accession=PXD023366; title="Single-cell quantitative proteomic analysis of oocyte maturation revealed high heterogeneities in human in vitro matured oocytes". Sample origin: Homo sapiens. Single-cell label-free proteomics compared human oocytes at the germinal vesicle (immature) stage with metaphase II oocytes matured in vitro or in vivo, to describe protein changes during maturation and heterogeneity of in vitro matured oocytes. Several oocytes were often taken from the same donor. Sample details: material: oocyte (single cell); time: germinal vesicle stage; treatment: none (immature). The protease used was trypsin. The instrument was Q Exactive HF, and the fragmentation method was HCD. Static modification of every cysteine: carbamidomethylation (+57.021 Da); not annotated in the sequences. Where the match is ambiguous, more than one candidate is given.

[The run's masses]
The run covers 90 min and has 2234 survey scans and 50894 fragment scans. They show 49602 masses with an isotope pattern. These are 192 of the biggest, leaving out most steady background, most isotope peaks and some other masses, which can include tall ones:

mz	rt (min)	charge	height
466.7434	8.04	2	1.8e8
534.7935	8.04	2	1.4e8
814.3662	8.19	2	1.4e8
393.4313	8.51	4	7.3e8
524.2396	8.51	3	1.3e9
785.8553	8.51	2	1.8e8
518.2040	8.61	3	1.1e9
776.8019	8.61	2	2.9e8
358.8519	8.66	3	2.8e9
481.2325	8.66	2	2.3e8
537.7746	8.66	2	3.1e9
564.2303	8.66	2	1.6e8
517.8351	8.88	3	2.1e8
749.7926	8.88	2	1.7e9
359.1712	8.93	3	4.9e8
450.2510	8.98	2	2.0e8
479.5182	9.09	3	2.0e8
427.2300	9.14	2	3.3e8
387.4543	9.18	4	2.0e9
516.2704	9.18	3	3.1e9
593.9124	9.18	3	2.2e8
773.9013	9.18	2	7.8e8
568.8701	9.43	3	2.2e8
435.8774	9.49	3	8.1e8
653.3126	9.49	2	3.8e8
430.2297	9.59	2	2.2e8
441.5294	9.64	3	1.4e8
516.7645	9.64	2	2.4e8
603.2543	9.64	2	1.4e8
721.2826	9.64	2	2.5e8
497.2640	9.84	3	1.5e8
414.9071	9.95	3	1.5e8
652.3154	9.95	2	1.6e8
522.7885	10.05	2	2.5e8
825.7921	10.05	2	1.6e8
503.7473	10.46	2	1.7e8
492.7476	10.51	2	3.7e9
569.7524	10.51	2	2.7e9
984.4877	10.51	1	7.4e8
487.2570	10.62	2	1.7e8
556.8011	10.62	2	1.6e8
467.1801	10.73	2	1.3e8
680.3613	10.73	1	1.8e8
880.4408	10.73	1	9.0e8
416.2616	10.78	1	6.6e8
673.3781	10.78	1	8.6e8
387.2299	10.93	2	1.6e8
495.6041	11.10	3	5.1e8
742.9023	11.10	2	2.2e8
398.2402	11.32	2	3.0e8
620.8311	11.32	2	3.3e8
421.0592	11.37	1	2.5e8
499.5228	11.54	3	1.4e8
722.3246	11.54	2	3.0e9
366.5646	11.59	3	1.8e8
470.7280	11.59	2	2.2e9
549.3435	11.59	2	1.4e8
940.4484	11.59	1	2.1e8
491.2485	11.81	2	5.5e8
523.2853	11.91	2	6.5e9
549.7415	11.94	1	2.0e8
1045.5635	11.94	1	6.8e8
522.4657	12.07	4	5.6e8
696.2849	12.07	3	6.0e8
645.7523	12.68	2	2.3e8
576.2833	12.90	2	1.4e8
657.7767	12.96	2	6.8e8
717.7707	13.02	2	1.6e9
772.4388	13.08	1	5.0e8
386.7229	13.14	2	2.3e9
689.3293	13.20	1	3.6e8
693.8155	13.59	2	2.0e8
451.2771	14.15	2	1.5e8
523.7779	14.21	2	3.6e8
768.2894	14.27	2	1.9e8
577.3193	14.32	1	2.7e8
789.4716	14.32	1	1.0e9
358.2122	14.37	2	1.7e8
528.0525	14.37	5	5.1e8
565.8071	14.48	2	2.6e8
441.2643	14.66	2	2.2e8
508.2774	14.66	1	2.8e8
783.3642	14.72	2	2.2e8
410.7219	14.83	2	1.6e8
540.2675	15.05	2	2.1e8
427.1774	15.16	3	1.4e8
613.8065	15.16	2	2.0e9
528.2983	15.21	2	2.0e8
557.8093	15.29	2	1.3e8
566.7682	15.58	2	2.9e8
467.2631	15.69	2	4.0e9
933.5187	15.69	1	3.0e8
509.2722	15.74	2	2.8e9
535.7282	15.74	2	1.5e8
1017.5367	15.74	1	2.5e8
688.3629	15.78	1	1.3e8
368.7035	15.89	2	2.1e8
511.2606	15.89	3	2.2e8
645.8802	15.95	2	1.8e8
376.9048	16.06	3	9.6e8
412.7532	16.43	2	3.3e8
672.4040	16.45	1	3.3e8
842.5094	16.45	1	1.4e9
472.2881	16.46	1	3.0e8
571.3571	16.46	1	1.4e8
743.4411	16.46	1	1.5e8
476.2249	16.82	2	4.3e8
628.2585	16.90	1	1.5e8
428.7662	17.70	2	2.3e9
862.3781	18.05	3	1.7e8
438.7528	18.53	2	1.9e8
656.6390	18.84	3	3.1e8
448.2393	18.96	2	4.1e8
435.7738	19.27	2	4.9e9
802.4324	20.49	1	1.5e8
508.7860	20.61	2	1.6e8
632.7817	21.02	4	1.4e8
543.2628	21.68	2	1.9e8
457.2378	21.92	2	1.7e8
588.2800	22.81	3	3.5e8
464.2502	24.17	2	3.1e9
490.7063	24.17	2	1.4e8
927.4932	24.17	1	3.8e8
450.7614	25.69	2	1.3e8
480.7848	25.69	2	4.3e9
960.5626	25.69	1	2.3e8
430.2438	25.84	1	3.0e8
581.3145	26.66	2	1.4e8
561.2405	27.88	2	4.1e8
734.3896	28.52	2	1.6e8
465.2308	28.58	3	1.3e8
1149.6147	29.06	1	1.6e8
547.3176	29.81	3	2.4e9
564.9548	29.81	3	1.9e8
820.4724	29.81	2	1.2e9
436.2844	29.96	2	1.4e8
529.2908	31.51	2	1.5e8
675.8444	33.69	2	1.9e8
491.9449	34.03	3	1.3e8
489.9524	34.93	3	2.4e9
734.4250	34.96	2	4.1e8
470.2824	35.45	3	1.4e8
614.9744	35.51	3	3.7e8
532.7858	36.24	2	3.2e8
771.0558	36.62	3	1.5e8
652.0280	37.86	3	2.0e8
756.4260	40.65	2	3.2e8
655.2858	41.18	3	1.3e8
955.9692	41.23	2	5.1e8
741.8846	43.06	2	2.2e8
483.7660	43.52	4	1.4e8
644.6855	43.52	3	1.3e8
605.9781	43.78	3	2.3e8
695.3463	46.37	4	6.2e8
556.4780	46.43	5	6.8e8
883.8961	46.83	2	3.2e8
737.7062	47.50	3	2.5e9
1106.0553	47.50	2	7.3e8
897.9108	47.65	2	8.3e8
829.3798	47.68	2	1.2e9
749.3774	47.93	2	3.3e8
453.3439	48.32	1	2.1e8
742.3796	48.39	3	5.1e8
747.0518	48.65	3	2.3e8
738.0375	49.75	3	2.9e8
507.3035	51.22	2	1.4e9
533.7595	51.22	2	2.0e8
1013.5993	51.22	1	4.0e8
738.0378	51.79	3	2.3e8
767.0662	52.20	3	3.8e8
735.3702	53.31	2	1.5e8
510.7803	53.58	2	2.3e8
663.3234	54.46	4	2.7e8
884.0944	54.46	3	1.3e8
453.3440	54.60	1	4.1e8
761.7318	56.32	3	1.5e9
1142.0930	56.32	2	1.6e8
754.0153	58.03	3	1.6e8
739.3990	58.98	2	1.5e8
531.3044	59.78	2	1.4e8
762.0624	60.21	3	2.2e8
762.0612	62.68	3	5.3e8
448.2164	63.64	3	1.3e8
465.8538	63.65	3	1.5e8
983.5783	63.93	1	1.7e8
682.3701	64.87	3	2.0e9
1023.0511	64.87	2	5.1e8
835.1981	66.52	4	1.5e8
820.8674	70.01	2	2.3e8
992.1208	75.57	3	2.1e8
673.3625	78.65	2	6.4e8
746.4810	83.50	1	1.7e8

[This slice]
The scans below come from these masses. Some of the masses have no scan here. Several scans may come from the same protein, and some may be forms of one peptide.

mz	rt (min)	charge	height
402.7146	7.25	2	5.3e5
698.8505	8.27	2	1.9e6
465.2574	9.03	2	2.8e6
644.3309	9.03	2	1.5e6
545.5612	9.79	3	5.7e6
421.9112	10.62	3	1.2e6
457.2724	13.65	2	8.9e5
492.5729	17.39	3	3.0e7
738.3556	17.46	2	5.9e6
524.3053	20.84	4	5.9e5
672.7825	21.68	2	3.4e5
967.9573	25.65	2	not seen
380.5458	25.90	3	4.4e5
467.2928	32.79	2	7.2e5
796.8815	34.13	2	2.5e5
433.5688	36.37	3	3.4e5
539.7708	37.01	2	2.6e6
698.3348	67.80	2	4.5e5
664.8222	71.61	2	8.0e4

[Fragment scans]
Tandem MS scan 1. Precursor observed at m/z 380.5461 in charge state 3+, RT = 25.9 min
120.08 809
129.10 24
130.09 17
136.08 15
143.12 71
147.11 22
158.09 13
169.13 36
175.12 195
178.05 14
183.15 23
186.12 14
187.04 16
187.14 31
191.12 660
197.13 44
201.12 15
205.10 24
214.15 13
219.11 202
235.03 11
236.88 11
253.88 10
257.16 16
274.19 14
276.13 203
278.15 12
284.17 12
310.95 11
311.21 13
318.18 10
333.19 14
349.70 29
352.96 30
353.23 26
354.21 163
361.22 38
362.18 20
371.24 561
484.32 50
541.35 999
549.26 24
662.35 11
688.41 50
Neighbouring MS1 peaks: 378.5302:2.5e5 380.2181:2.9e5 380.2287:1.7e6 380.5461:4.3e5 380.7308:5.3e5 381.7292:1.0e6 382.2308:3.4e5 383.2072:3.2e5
Peak assignments: 129.10 = y1-H2O, 147.11 = y1, 130.09 = y1-NH3, 333.19 = y2
Best match: LLDLHQSWK
Certainty: tentative

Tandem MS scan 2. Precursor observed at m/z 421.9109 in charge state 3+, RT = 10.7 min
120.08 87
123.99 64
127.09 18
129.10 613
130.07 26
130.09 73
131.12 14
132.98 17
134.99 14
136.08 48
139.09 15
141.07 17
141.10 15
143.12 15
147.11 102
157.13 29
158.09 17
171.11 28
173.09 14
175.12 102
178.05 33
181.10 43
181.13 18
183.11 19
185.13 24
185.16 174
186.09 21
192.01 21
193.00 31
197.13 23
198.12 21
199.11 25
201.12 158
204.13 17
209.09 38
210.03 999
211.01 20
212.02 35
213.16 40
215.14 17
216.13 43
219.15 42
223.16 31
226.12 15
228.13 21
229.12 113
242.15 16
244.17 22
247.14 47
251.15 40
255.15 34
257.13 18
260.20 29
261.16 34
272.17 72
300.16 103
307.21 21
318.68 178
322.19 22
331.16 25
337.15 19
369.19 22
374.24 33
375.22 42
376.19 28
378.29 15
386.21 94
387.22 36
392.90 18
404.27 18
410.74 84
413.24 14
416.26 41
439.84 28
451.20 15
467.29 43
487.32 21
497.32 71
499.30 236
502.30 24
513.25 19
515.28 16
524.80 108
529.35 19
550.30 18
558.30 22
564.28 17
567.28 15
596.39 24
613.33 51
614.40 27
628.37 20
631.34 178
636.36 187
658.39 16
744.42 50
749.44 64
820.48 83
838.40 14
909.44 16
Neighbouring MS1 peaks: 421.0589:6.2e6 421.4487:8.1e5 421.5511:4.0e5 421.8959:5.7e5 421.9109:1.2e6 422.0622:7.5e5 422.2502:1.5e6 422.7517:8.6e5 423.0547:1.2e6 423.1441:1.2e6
Peak assignments: 499.30 = y4, 636.36 = y5, 318.68 = y5++, 524.80 = y9++, 300.16 = int(DIA), 175.12 = y1, 386.21 = y3, 410.74 = y7++, 820.48 = y7, 272.17 = y2, 749.44 = y6, 467.29 = y8++, 216.13 = b2, 375.22 = y6++, 255.15 = y2-NH3, 331.16 = b3, 199.11 = b2-NH3, 322.19 = int(ALH), 369.19 = y3-NH3, 198.12 = b2-H2O, 628.37 = b6, 392.90 = y10+++, 158.09 = y1-NH3, 515.28 = b5, 413.24 = int(DIAL)
Best match: SKDIALHLNPR
Certainty: confident

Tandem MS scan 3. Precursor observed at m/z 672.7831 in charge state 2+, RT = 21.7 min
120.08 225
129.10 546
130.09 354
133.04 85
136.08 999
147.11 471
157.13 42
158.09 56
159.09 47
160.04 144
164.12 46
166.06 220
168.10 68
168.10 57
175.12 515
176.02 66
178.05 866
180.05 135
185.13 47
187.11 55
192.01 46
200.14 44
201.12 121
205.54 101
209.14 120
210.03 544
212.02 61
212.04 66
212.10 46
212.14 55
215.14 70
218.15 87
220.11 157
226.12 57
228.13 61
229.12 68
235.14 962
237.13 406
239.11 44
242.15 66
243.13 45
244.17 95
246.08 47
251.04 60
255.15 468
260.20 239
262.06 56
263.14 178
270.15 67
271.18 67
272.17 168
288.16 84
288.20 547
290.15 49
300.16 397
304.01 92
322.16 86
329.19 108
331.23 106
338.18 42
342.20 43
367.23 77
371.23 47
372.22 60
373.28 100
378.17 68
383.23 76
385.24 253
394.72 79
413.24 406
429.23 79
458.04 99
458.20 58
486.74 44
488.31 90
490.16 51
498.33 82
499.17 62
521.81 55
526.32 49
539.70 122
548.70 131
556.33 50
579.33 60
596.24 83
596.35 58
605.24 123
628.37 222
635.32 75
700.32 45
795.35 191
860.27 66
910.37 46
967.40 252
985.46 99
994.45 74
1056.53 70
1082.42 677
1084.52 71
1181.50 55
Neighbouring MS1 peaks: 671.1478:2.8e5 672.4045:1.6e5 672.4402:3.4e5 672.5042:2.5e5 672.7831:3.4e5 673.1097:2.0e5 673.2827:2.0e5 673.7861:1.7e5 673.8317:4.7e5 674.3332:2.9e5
Peak assignments: 136.08 = Imm-Y, 235.14 = a2, 1082.42 = y9, 288.20 = y2, 175.12 = y1, 967.40 = y8, 795.35 = y6, 263.14 = b2, 133.04 = Imm-C(cam), 635.32 = y5, 378.17 = b3, 271.18 = y2-NH3, 158.09 = y1-NH3, 1181.50 = y10, 910.37 = y7
Best match: YVDGDCTMDIR
Certainty: confident

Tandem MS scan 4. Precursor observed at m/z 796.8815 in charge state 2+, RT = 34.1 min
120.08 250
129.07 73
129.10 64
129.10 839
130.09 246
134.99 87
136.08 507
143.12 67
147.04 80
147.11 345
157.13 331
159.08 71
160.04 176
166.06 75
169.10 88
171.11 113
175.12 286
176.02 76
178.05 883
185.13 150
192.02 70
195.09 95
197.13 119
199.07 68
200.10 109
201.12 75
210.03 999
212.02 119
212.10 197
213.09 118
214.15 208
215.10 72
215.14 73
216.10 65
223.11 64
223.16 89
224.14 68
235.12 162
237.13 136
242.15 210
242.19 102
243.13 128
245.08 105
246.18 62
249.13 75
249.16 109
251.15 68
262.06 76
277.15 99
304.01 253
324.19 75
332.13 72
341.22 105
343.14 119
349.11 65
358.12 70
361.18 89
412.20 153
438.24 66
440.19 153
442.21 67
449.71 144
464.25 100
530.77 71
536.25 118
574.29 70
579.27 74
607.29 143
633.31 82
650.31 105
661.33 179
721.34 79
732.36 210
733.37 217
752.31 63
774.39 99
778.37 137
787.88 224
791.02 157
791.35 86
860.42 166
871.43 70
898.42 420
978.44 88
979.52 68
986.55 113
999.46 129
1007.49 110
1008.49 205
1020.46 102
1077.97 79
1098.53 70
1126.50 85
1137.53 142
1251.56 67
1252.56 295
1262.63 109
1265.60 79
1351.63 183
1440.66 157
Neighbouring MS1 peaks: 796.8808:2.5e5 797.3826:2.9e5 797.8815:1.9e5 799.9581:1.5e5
Peak assignments: 1252.56 = y12, 175.12 = y1, 120.08 = Imm-F, 787.88 = precursor-H2O++, 242.15 = b2, 732.36 = b6, 214.15 = a2, 1008.49 = y10, 1351.63 = y13, 661.33 = y7, 1137.53 = y11, 341.22 = b3, 361.18 = y3, 324.19 = b3-NH3, 574.29 = y6, 224.14 = b2-H2O, 438.24 = b4-H2O
Best match: QLVDEFQ[Deamidated]ASGGVGER
Certainty: tentative

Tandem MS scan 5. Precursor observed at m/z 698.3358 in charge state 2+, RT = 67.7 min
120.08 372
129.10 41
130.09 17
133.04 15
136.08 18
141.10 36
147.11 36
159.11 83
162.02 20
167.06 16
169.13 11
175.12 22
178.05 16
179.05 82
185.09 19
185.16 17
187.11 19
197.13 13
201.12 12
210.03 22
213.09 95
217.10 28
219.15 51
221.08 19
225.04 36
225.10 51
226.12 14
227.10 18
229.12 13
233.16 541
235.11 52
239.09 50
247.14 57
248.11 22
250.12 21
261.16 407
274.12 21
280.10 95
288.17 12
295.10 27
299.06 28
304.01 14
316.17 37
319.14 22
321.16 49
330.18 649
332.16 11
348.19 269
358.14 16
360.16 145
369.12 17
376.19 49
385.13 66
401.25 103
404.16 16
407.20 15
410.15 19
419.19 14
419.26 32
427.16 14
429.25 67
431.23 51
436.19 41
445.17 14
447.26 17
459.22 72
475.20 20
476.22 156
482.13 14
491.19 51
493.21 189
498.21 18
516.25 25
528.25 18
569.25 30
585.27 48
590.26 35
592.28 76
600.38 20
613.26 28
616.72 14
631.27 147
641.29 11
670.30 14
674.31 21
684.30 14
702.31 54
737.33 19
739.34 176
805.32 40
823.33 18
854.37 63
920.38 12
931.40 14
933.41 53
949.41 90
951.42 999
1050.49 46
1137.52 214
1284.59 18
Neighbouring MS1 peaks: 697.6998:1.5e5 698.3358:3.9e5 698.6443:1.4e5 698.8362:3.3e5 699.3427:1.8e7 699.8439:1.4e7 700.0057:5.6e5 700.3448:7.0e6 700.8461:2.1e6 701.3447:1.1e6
Peak assignments: no assignments
Best match: none found

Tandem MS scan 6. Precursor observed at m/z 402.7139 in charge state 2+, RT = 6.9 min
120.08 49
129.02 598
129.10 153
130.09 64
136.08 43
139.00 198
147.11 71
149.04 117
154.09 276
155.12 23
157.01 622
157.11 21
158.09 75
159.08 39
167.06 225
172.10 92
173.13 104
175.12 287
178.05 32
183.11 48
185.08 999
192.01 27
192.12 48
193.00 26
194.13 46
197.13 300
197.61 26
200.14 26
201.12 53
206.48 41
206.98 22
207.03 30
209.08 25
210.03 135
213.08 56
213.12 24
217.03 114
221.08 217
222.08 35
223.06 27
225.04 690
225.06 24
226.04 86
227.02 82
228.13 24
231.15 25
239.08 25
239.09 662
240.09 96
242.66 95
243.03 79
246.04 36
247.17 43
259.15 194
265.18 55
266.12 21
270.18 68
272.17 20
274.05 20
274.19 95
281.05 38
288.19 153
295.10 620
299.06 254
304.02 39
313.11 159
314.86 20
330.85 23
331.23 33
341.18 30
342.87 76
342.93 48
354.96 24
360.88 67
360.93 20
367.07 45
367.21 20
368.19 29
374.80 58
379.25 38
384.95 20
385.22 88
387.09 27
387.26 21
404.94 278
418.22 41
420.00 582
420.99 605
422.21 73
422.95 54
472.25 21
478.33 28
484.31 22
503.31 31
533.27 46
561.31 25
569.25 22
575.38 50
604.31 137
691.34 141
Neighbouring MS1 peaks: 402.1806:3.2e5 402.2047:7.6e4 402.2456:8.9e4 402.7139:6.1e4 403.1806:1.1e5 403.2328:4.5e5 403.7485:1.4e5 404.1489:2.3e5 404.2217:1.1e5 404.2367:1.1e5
Peak assignments: 175.12 = y1, 691.34 = y7, 604.31 = y6, 173.13 = a2, 158.09 = y1-NH3, 201.12 = b2, 183.11 = b2-H2O, 533.27 = y5, 157.11 = y1-H2O
Best match: LSAEASAR
Certainty: fairly confident

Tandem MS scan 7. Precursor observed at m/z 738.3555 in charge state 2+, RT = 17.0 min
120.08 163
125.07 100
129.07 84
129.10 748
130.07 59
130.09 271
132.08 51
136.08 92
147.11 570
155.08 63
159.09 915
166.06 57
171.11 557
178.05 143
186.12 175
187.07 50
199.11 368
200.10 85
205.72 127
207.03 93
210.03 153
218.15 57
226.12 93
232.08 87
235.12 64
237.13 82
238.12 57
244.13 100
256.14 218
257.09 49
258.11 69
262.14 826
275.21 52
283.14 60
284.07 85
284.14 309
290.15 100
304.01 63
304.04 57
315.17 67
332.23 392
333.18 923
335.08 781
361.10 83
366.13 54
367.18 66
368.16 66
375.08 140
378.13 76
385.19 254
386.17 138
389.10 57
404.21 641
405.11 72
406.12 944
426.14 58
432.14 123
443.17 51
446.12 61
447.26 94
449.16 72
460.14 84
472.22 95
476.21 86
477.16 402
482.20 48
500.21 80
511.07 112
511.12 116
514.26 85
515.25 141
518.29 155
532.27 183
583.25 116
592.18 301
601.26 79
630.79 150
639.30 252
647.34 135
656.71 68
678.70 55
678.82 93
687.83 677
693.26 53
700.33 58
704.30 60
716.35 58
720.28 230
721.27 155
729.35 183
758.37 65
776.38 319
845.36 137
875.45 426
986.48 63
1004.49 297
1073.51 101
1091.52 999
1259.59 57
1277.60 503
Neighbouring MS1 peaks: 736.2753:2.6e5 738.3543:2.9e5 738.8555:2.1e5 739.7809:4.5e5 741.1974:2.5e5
Peak assignments: 1091.52 = y10, 159.09 = Imm-W, 129.10 = y1-H2O, 687.83 = y12++, 147.11 = y1, 171.11 = a2, 1277.60 = y11, 875.45 = y8, 332.23 = y3, 199.11 = b2, 776.38 = y7, 284.14 = int(PW), 1004.49 = y9, 130.09 = y1-NH3, 385.19 = b3, 639.30 = y11++, 256.14 = int(PW-CO), 729.35 = precursor-H2O++, 186.12 = int(GK), 518.29 = y5, 630.79 = y11-NH3++, 647.34 = y6, 583.25 = b5-H2O, 1073.51 = y10-H2O, 472.22 = b4, 447.26 = y4, 678.82 = y12-H2O++, 500.21 = int(PWSE), 601.26 = b5, 315.17 = y6-H2O++, 367.18 = b3-H2O, 758.37 = y7-H2O, 986.48 = y9-H2O, 700.33 = b6, 1259.59 = y11-H2O, 275.21 = y2, 187.07 = int(AD)
Best match: TPWSEVEEADGKK
Certainty: confident

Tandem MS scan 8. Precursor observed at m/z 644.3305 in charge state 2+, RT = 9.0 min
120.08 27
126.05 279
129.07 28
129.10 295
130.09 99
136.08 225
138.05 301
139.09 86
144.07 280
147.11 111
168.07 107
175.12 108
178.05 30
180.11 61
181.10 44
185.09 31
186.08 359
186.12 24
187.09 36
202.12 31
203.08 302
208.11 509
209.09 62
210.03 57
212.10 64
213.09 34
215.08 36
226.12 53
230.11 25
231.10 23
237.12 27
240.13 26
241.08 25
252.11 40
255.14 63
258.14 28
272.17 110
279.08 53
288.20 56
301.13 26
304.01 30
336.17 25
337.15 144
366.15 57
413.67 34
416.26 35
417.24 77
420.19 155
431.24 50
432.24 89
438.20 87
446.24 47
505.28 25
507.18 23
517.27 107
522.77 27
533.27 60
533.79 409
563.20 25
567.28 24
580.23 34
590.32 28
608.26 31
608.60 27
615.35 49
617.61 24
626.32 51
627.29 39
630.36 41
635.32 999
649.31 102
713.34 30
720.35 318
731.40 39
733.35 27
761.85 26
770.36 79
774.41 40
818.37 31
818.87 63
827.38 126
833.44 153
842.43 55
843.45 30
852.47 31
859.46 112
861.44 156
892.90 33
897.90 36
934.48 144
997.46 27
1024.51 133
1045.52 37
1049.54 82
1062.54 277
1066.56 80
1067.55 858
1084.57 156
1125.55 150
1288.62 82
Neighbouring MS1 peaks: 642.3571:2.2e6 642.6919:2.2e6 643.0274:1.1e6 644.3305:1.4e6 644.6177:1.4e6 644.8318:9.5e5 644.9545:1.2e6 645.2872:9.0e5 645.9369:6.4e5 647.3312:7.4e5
Peak assignments: 208.11 = b2-H2O, 186.08 = HexNAc-H2O oxonium, 138.05 = HexNAc fragment oxonium, 144.07 = HexNAc fragment oxonium, 1084.57 = Y0, 337.15 = b3-NH3, 859.46 = y8, 272.17 = y2, 175.12 = y1, 517.27 = y5, 168.07 = HexNAc-2H2O oxonium, 438.20 = b4-NH3, 255.14 = y2-NH3, 209.09 = b2-NH3, 842.43 = y8-NH3, 226.12 = b2, 446.24 = y4, 630.36 = y6, 731.40 = y7, 336.17 = b3-H2O
Best match: QPQTLASSPR plus O-linked sugar of composition HexNAc1 (+203.079 Da), site not determined
Certainty: fairly confident

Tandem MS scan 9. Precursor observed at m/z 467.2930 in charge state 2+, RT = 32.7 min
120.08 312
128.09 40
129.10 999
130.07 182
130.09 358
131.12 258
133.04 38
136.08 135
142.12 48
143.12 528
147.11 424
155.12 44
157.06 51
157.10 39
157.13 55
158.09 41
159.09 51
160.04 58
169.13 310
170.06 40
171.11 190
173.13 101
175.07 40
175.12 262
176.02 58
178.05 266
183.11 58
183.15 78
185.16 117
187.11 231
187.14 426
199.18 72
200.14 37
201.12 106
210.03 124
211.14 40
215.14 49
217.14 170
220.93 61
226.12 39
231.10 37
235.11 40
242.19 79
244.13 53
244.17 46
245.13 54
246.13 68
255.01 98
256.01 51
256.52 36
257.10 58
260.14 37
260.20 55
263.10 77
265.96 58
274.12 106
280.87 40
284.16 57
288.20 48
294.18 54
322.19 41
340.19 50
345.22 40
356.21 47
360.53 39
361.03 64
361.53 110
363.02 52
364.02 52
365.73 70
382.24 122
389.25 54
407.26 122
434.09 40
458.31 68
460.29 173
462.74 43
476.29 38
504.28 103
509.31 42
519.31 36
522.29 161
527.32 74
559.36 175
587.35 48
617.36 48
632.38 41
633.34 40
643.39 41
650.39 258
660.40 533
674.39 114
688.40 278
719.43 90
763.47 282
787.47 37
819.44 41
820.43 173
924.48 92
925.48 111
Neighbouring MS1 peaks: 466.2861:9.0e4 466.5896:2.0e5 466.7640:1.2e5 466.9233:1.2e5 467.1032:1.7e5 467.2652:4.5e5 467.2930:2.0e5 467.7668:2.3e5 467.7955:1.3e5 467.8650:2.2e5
Peak assignments: 129.10 = y1-H2O, 143.12 = a2, 147.11 = y1, 130.09 = y1-NH3, 120.08 = Imm-F, 763.47 = y6, 650.39 = y5, 171.11 = b2, 522.29 = y4, 382.24 = y6++, 407.26 = y3, 674.39 = b6, 504.28 = y4-H2O, 242.19 = y2-H2O, 527.32 = b5, 260.20 = y2, 509.31 = b5-H2O, 632.38 = y5-H2O, 787.47 = b7
Best match: GLLKDFLK
Certainty: confident
Likely co-fragmented peptide: LCTVATLR (2+, m/z 467.26): 175.12 = y1, 274.12 = b2, 288.20 = y2, 389.25 = y3, 460.29 = y4, 559.36 = y5, 660.40 = y6, 820.43 = y7

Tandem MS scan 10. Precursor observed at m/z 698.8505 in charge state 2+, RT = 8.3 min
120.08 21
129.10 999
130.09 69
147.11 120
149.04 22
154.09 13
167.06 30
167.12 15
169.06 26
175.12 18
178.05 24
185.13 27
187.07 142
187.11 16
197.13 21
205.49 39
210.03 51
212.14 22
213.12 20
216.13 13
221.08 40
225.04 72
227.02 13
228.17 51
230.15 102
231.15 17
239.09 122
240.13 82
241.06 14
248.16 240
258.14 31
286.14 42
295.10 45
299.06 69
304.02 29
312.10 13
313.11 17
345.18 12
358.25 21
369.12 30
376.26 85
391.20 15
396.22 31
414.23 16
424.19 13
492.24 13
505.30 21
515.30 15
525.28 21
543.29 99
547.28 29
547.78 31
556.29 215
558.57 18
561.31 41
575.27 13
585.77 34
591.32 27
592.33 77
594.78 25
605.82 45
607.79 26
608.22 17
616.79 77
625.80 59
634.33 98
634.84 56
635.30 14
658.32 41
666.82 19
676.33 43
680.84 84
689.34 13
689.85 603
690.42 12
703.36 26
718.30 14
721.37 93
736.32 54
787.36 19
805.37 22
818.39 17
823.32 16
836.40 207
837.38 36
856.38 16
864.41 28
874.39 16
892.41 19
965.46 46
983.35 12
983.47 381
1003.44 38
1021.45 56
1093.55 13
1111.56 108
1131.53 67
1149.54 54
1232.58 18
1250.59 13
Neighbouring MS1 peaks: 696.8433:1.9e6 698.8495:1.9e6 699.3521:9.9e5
Peak assignments: 129.10 = y1-H2O, 689.85 = precursor-H2O++, 983.47 = y8, 248.16 = y2, 556.29 = y9++, 836.40 = y7, 187.07 = b2, 147.11 = y1, 1111.56 = y9, 230.15 = y2-H2O, 543.29 = b5-H2O, 634.33 = y11++, 721.37 = y6, 376.26 = y3, 616.79 = b11-H2O++, 592.33 = y5, 130.09 = y1-NH3, 1131.53 = b10-H2O, 625.80 = b11++, 1021.45 = b9, 1149.54 = b10, 228.17 = int(VK), 965.46 = y8-H2O, 605.82 = y10++, 676.33 = b6, 286.14 = b3, 561.31 = b5, 658.32 = b6-H2O, 1003.44 = b9-H2O, 547.78 = y9-NH3++, 258.14 = a3, 396.22 = b4-H2O, 547.28 = y9-H2O++, 864.41 = a8, 169.06 = b2-H2O, 703.36 = y6-H2O, 805.37 = b7, 120.08 = Imm-F, 505.30 = y4, 358.25 = y3-H2O, 787.36 = b7-H2O, 892.41 = b8, 1232.58 = b11-H2O, 818.39 = y7-H2O, 414.23 = b4, 874.39 = b8-H2O, 391.20 = int(KFD), 492.24 = y8++, 575.27 = b10++, 1250.59 = b11, 1093.55 = y9-H2O, 345.18 = int(SEK)
Best match: EGVKFDESEKTK
Certainty: confident

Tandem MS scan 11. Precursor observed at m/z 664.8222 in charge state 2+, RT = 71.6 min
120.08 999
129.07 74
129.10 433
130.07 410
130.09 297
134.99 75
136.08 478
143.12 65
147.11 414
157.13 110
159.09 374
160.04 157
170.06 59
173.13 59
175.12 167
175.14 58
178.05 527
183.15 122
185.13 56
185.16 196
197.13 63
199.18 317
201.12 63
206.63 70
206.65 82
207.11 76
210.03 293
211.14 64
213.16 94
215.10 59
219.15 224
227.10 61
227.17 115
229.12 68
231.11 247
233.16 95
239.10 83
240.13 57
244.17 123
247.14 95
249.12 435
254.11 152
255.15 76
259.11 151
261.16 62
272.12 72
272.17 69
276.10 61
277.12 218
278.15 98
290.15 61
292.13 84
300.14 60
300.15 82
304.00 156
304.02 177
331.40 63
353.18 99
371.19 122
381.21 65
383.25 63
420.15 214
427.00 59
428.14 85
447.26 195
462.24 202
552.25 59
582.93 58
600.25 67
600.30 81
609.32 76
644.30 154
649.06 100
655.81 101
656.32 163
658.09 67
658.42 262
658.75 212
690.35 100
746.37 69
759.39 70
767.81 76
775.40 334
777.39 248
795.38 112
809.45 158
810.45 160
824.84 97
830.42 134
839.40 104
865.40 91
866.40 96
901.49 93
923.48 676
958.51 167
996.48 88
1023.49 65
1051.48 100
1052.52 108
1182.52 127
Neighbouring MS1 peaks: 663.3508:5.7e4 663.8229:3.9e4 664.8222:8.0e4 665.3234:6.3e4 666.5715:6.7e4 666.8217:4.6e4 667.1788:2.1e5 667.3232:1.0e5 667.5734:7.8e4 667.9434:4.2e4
Peak assignments: 120.08 = Imm-F, 249.12 = a2, 129.10 = y1-H2O, 147.11 = y1, 159.09 = Imm-W, 130.09 = y1-NH3, 277.12 = b2, 259.11 = b2-H2O, 1182.52 = b9, 1052.52 = y8, 655.81 = precursor-H2O++, 1051.48 = b8, 278.15 = y2, 866.40 = b7 isotope, 901.49 = y7, 865.40 = b7, 428.14 = b3, 600.30 = y9++, 1023.49 = a8
Best match: EFEPLLNWMK with a sodium ion in place of a proton (+21.982 Da) (unlocalised)
Certainty: fairly confident

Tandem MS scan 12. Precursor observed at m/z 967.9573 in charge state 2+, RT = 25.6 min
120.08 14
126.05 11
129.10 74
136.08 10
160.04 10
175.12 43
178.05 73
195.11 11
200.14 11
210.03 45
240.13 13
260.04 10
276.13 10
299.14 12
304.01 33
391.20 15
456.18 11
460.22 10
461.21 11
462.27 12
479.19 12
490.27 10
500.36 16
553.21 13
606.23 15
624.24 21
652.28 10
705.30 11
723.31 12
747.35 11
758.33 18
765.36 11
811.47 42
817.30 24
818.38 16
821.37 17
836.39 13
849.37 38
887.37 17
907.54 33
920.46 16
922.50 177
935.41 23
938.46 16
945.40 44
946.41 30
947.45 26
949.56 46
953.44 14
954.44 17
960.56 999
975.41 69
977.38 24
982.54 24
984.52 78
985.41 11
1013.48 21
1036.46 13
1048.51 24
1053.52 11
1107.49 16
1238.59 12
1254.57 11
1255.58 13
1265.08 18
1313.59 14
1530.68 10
Peak assignments: 175.12 = y1, 821.37 = y13-NH3++, 120.08 = Imm-F, 1255.58 = y10 isotope, 985.41 = y7, 1254.57 = y10, 1530.68 = y12, 136.08 = Imm-Y
Best match: FKQFEGLVDDCEYKR via the M+1 peak
Certainty: doubtful
Next best: FKQ[Deamidated]FEGLVDDCEYKR (doubtful)
The 1 Da shift has two readings: isotope or deamidation.

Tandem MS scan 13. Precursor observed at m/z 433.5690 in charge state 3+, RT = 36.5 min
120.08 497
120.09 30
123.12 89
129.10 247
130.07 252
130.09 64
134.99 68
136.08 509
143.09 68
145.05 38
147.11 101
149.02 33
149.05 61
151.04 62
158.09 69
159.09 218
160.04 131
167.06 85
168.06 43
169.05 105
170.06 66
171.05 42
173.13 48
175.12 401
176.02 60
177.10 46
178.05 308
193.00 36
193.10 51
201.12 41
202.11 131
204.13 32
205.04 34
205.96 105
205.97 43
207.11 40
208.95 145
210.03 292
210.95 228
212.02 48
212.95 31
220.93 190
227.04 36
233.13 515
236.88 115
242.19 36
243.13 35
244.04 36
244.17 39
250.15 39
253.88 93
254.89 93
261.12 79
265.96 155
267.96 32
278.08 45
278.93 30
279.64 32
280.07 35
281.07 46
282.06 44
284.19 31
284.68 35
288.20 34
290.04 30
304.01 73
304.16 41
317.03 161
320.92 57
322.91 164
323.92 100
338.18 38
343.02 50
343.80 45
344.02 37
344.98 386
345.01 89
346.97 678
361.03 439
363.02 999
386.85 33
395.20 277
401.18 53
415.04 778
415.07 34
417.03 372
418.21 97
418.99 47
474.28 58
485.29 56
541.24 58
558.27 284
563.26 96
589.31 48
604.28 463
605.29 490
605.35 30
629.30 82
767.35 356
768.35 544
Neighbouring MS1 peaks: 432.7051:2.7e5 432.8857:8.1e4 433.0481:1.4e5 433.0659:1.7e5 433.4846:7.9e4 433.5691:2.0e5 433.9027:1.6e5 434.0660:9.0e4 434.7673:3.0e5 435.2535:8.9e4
Peak assignments: 136.08 = Imm-Y, 175.12 = y1, 558.27 = y4, 395.20 = y3, 159.09 = Imm-W, 629.30 = y5, 158.09 = y1-NH3, 541.24 = y4-NH3, 338.18 = y2, 242.19 = b2, 279.64 = y4++
Best match: LKLEWAYGYR
Certainty: fairly confident

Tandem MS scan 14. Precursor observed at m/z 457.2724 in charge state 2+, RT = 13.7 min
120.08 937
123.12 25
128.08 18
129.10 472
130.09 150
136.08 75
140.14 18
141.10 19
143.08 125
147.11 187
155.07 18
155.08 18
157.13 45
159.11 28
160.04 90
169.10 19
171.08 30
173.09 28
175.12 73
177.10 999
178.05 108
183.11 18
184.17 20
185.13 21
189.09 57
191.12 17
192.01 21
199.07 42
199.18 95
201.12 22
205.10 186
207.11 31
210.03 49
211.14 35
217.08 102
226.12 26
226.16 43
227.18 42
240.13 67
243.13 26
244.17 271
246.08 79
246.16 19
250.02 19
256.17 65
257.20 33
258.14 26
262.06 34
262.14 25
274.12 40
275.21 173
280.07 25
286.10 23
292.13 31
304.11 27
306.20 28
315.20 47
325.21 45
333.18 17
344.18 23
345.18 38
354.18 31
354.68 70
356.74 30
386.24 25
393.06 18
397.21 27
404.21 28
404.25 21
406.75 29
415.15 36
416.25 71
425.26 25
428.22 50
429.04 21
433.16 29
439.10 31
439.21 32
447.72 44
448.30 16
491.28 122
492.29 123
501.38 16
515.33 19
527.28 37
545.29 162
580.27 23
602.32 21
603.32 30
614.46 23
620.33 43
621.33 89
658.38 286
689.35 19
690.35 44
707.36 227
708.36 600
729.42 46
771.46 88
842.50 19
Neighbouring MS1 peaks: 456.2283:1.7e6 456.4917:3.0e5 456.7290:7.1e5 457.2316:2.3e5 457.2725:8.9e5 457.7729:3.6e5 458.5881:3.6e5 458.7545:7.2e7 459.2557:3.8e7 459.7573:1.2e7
Peak assignments: 129.10 = y1-H2O, 658.38 = y6, 244.17 = y2, 147.11 = y1, 545.29 = y5, 130.09 = y1-NH3, 143.08 = b2, 771.46 = y7, 416.25 = y4, 256.17 = b3, 315.20 = y3, 226.16 = y2-H2O, 527.28 = y5-H2O, 386.24 = y7++, 842.50 = y8
Best match: AAILETAPK
Certainty: confident

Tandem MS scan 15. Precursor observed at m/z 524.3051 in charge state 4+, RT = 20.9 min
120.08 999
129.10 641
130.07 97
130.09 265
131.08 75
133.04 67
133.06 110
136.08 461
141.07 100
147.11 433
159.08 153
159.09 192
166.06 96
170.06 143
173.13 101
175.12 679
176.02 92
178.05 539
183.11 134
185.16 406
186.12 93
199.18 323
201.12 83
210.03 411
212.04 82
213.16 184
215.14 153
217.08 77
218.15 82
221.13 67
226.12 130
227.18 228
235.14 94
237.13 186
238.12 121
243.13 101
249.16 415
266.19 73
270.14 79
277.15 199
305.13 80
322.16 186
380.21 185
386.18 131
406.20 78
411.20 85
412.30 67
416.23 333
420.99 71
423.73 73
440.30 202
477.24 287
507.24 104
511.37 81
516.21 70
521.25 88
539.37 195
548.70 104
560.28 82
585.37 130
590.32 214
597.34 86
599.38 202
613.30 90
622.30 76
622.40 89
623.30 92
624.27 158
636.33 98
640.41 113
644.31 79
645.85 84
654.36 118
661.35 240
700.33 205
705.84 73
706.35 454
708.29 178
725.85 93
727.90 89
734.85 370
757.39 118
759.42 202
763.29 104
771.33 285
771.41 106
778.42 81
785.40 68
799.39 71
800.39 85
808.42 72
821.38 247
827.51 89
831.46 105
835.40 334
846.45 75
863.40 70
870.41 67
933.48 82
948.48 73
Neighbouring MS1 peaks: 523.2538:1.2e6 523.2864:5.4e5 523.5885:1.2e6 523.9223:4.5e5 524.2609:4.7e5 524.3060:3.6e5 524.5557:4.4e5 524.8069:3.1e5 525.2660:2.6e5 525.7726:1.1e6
Peak assignments: 120.08 = b2-NH3++, 175.12 = y1, 440.30 = b4, 539.37 = b5, 585.37 = y5, 654.36 = y12++, 640.41 = b6, 622.40 = b6-H2O, 727.90 = y13++, 827.51 = y7, 597.34 = y11++, 645.85 = y12-NH3++, 511.37 = a5, 778.42 = y14++, 412.30 = a4
Best match: RVALVTFNSAAHNKPSLIR
Certainty: fairly confident

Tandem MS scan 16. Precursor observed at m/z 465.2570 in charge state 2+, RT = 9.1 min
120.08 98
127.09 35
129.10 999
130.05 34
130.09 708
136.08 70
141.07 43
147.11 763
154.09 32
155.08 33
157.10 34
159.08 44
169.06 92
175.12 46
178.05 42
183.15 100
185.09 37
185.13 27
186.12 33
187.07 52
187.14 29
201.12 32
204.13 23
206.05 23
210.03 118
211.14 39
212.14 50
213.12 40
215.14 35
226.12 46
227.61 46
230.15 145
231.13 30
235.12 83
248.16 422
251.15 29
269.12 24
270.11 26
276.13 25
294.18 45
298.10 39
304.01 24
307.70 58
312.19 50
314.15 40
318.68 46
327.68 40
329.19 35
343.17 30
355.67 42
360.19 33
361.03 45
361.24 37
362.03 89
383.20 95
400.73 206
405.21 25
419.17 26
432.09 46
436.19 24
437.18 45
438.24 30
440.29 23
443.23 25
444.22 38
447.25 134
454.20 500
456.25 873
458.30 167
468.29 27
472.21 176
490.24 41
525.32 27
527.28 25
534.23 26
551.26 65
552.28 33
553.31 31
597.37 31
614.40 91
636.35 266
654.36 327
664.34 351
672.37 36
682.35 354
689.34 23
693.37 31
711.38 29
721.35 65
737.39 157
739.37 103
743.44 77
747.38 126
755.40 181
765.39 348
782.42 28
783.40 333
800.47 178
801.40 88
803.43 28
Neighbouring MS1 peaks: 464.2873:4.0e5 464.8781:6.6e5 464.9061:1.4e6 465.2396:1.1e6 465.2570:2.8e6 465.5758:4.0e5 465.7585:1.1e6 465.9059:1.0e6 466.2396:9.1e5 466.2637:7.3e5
Peak assignments: 129.10 = y1-H2O, 456.25 = precursor-H2O++, 147.11 = y1, 130.09 = y1-NH3, 765.39 = b7-H2O, 783.40 = b7, 654.36 = y6-H2O, 755.40 = a7, 230.15 = a2, 383.20 = b7-H2O++, 327.68 = y6-H2O++, 672.37 = y6, 186.12 = y2-H2O, 269.12 = int(PNG), 204.13 = y2
Best match: KEEKPNGK
Certainty: tentative
Next best: EKEKPNGK (doubtful)
The order of two neighbouring residues is in doubt.

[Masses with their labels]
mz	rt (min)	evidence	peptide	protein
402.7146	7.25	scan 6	LSAEASAR	ASTL
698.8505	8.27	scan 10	EGVKFDESEKTK	HSP90B1
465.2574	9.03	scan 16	KEEKPNGK (uncertain)	RRBP1, if the peptide is right
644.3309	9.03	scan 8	QPQTLASSPR + O-linked sugar of composition HexNAc1 (+203.079 Da) (site open)	ASTL
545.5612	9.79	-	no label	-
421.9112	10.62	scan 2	SKDIALHLNPR	LGALS8
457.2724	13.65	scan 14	AAILETAPK	RRBP1
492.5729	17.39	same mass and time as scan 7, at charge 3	TPWSEVEEADGKK	NLRP7
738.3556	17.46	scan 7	TPWSEVEEADGKK	NLRP7
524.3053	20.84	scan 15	RVALVTFNSAAHNKPSLIR	CAND1
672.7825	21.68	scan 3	YVDGDCTMDIR	PFN2 (or a close relative)
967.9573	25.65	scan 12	FKQFEGLVDDCEYKR via the M+1 peak (only a guess)	DLGAP5, if the peptide is right
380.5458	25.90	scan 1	LLDLHQSWK (uncertain)	PGGT1B, if the peptide is right
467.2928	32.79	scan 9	GLLKDFLK	PGA4 (or a close relative)
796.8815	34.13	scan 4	QLVDEFQ[Deamidated]ASGGVGER (uncertain)	CRAT, if the peptide is right
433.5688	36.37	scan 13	LKLEWAYGYR	EML4
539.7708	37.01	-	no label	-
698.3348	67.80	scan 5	no label	-
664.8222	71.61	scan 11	EFEPLLNWMK with a sodium ion in place of a proton (+21.982 Da); the site is not settled	HSP90B1

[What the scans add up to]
- Scans 6 and 8: 2 peptides of Astacin-like metalloendopeptidase (ASTL, Q6HA08). These scans cover residues 354-371 of its 431 residues.
- Scans 10 and 11: 2 peptides of Endoplasmin (HSP90B1, P14625). These scans cover residues 594-605 and 614-623 of its 803 residues.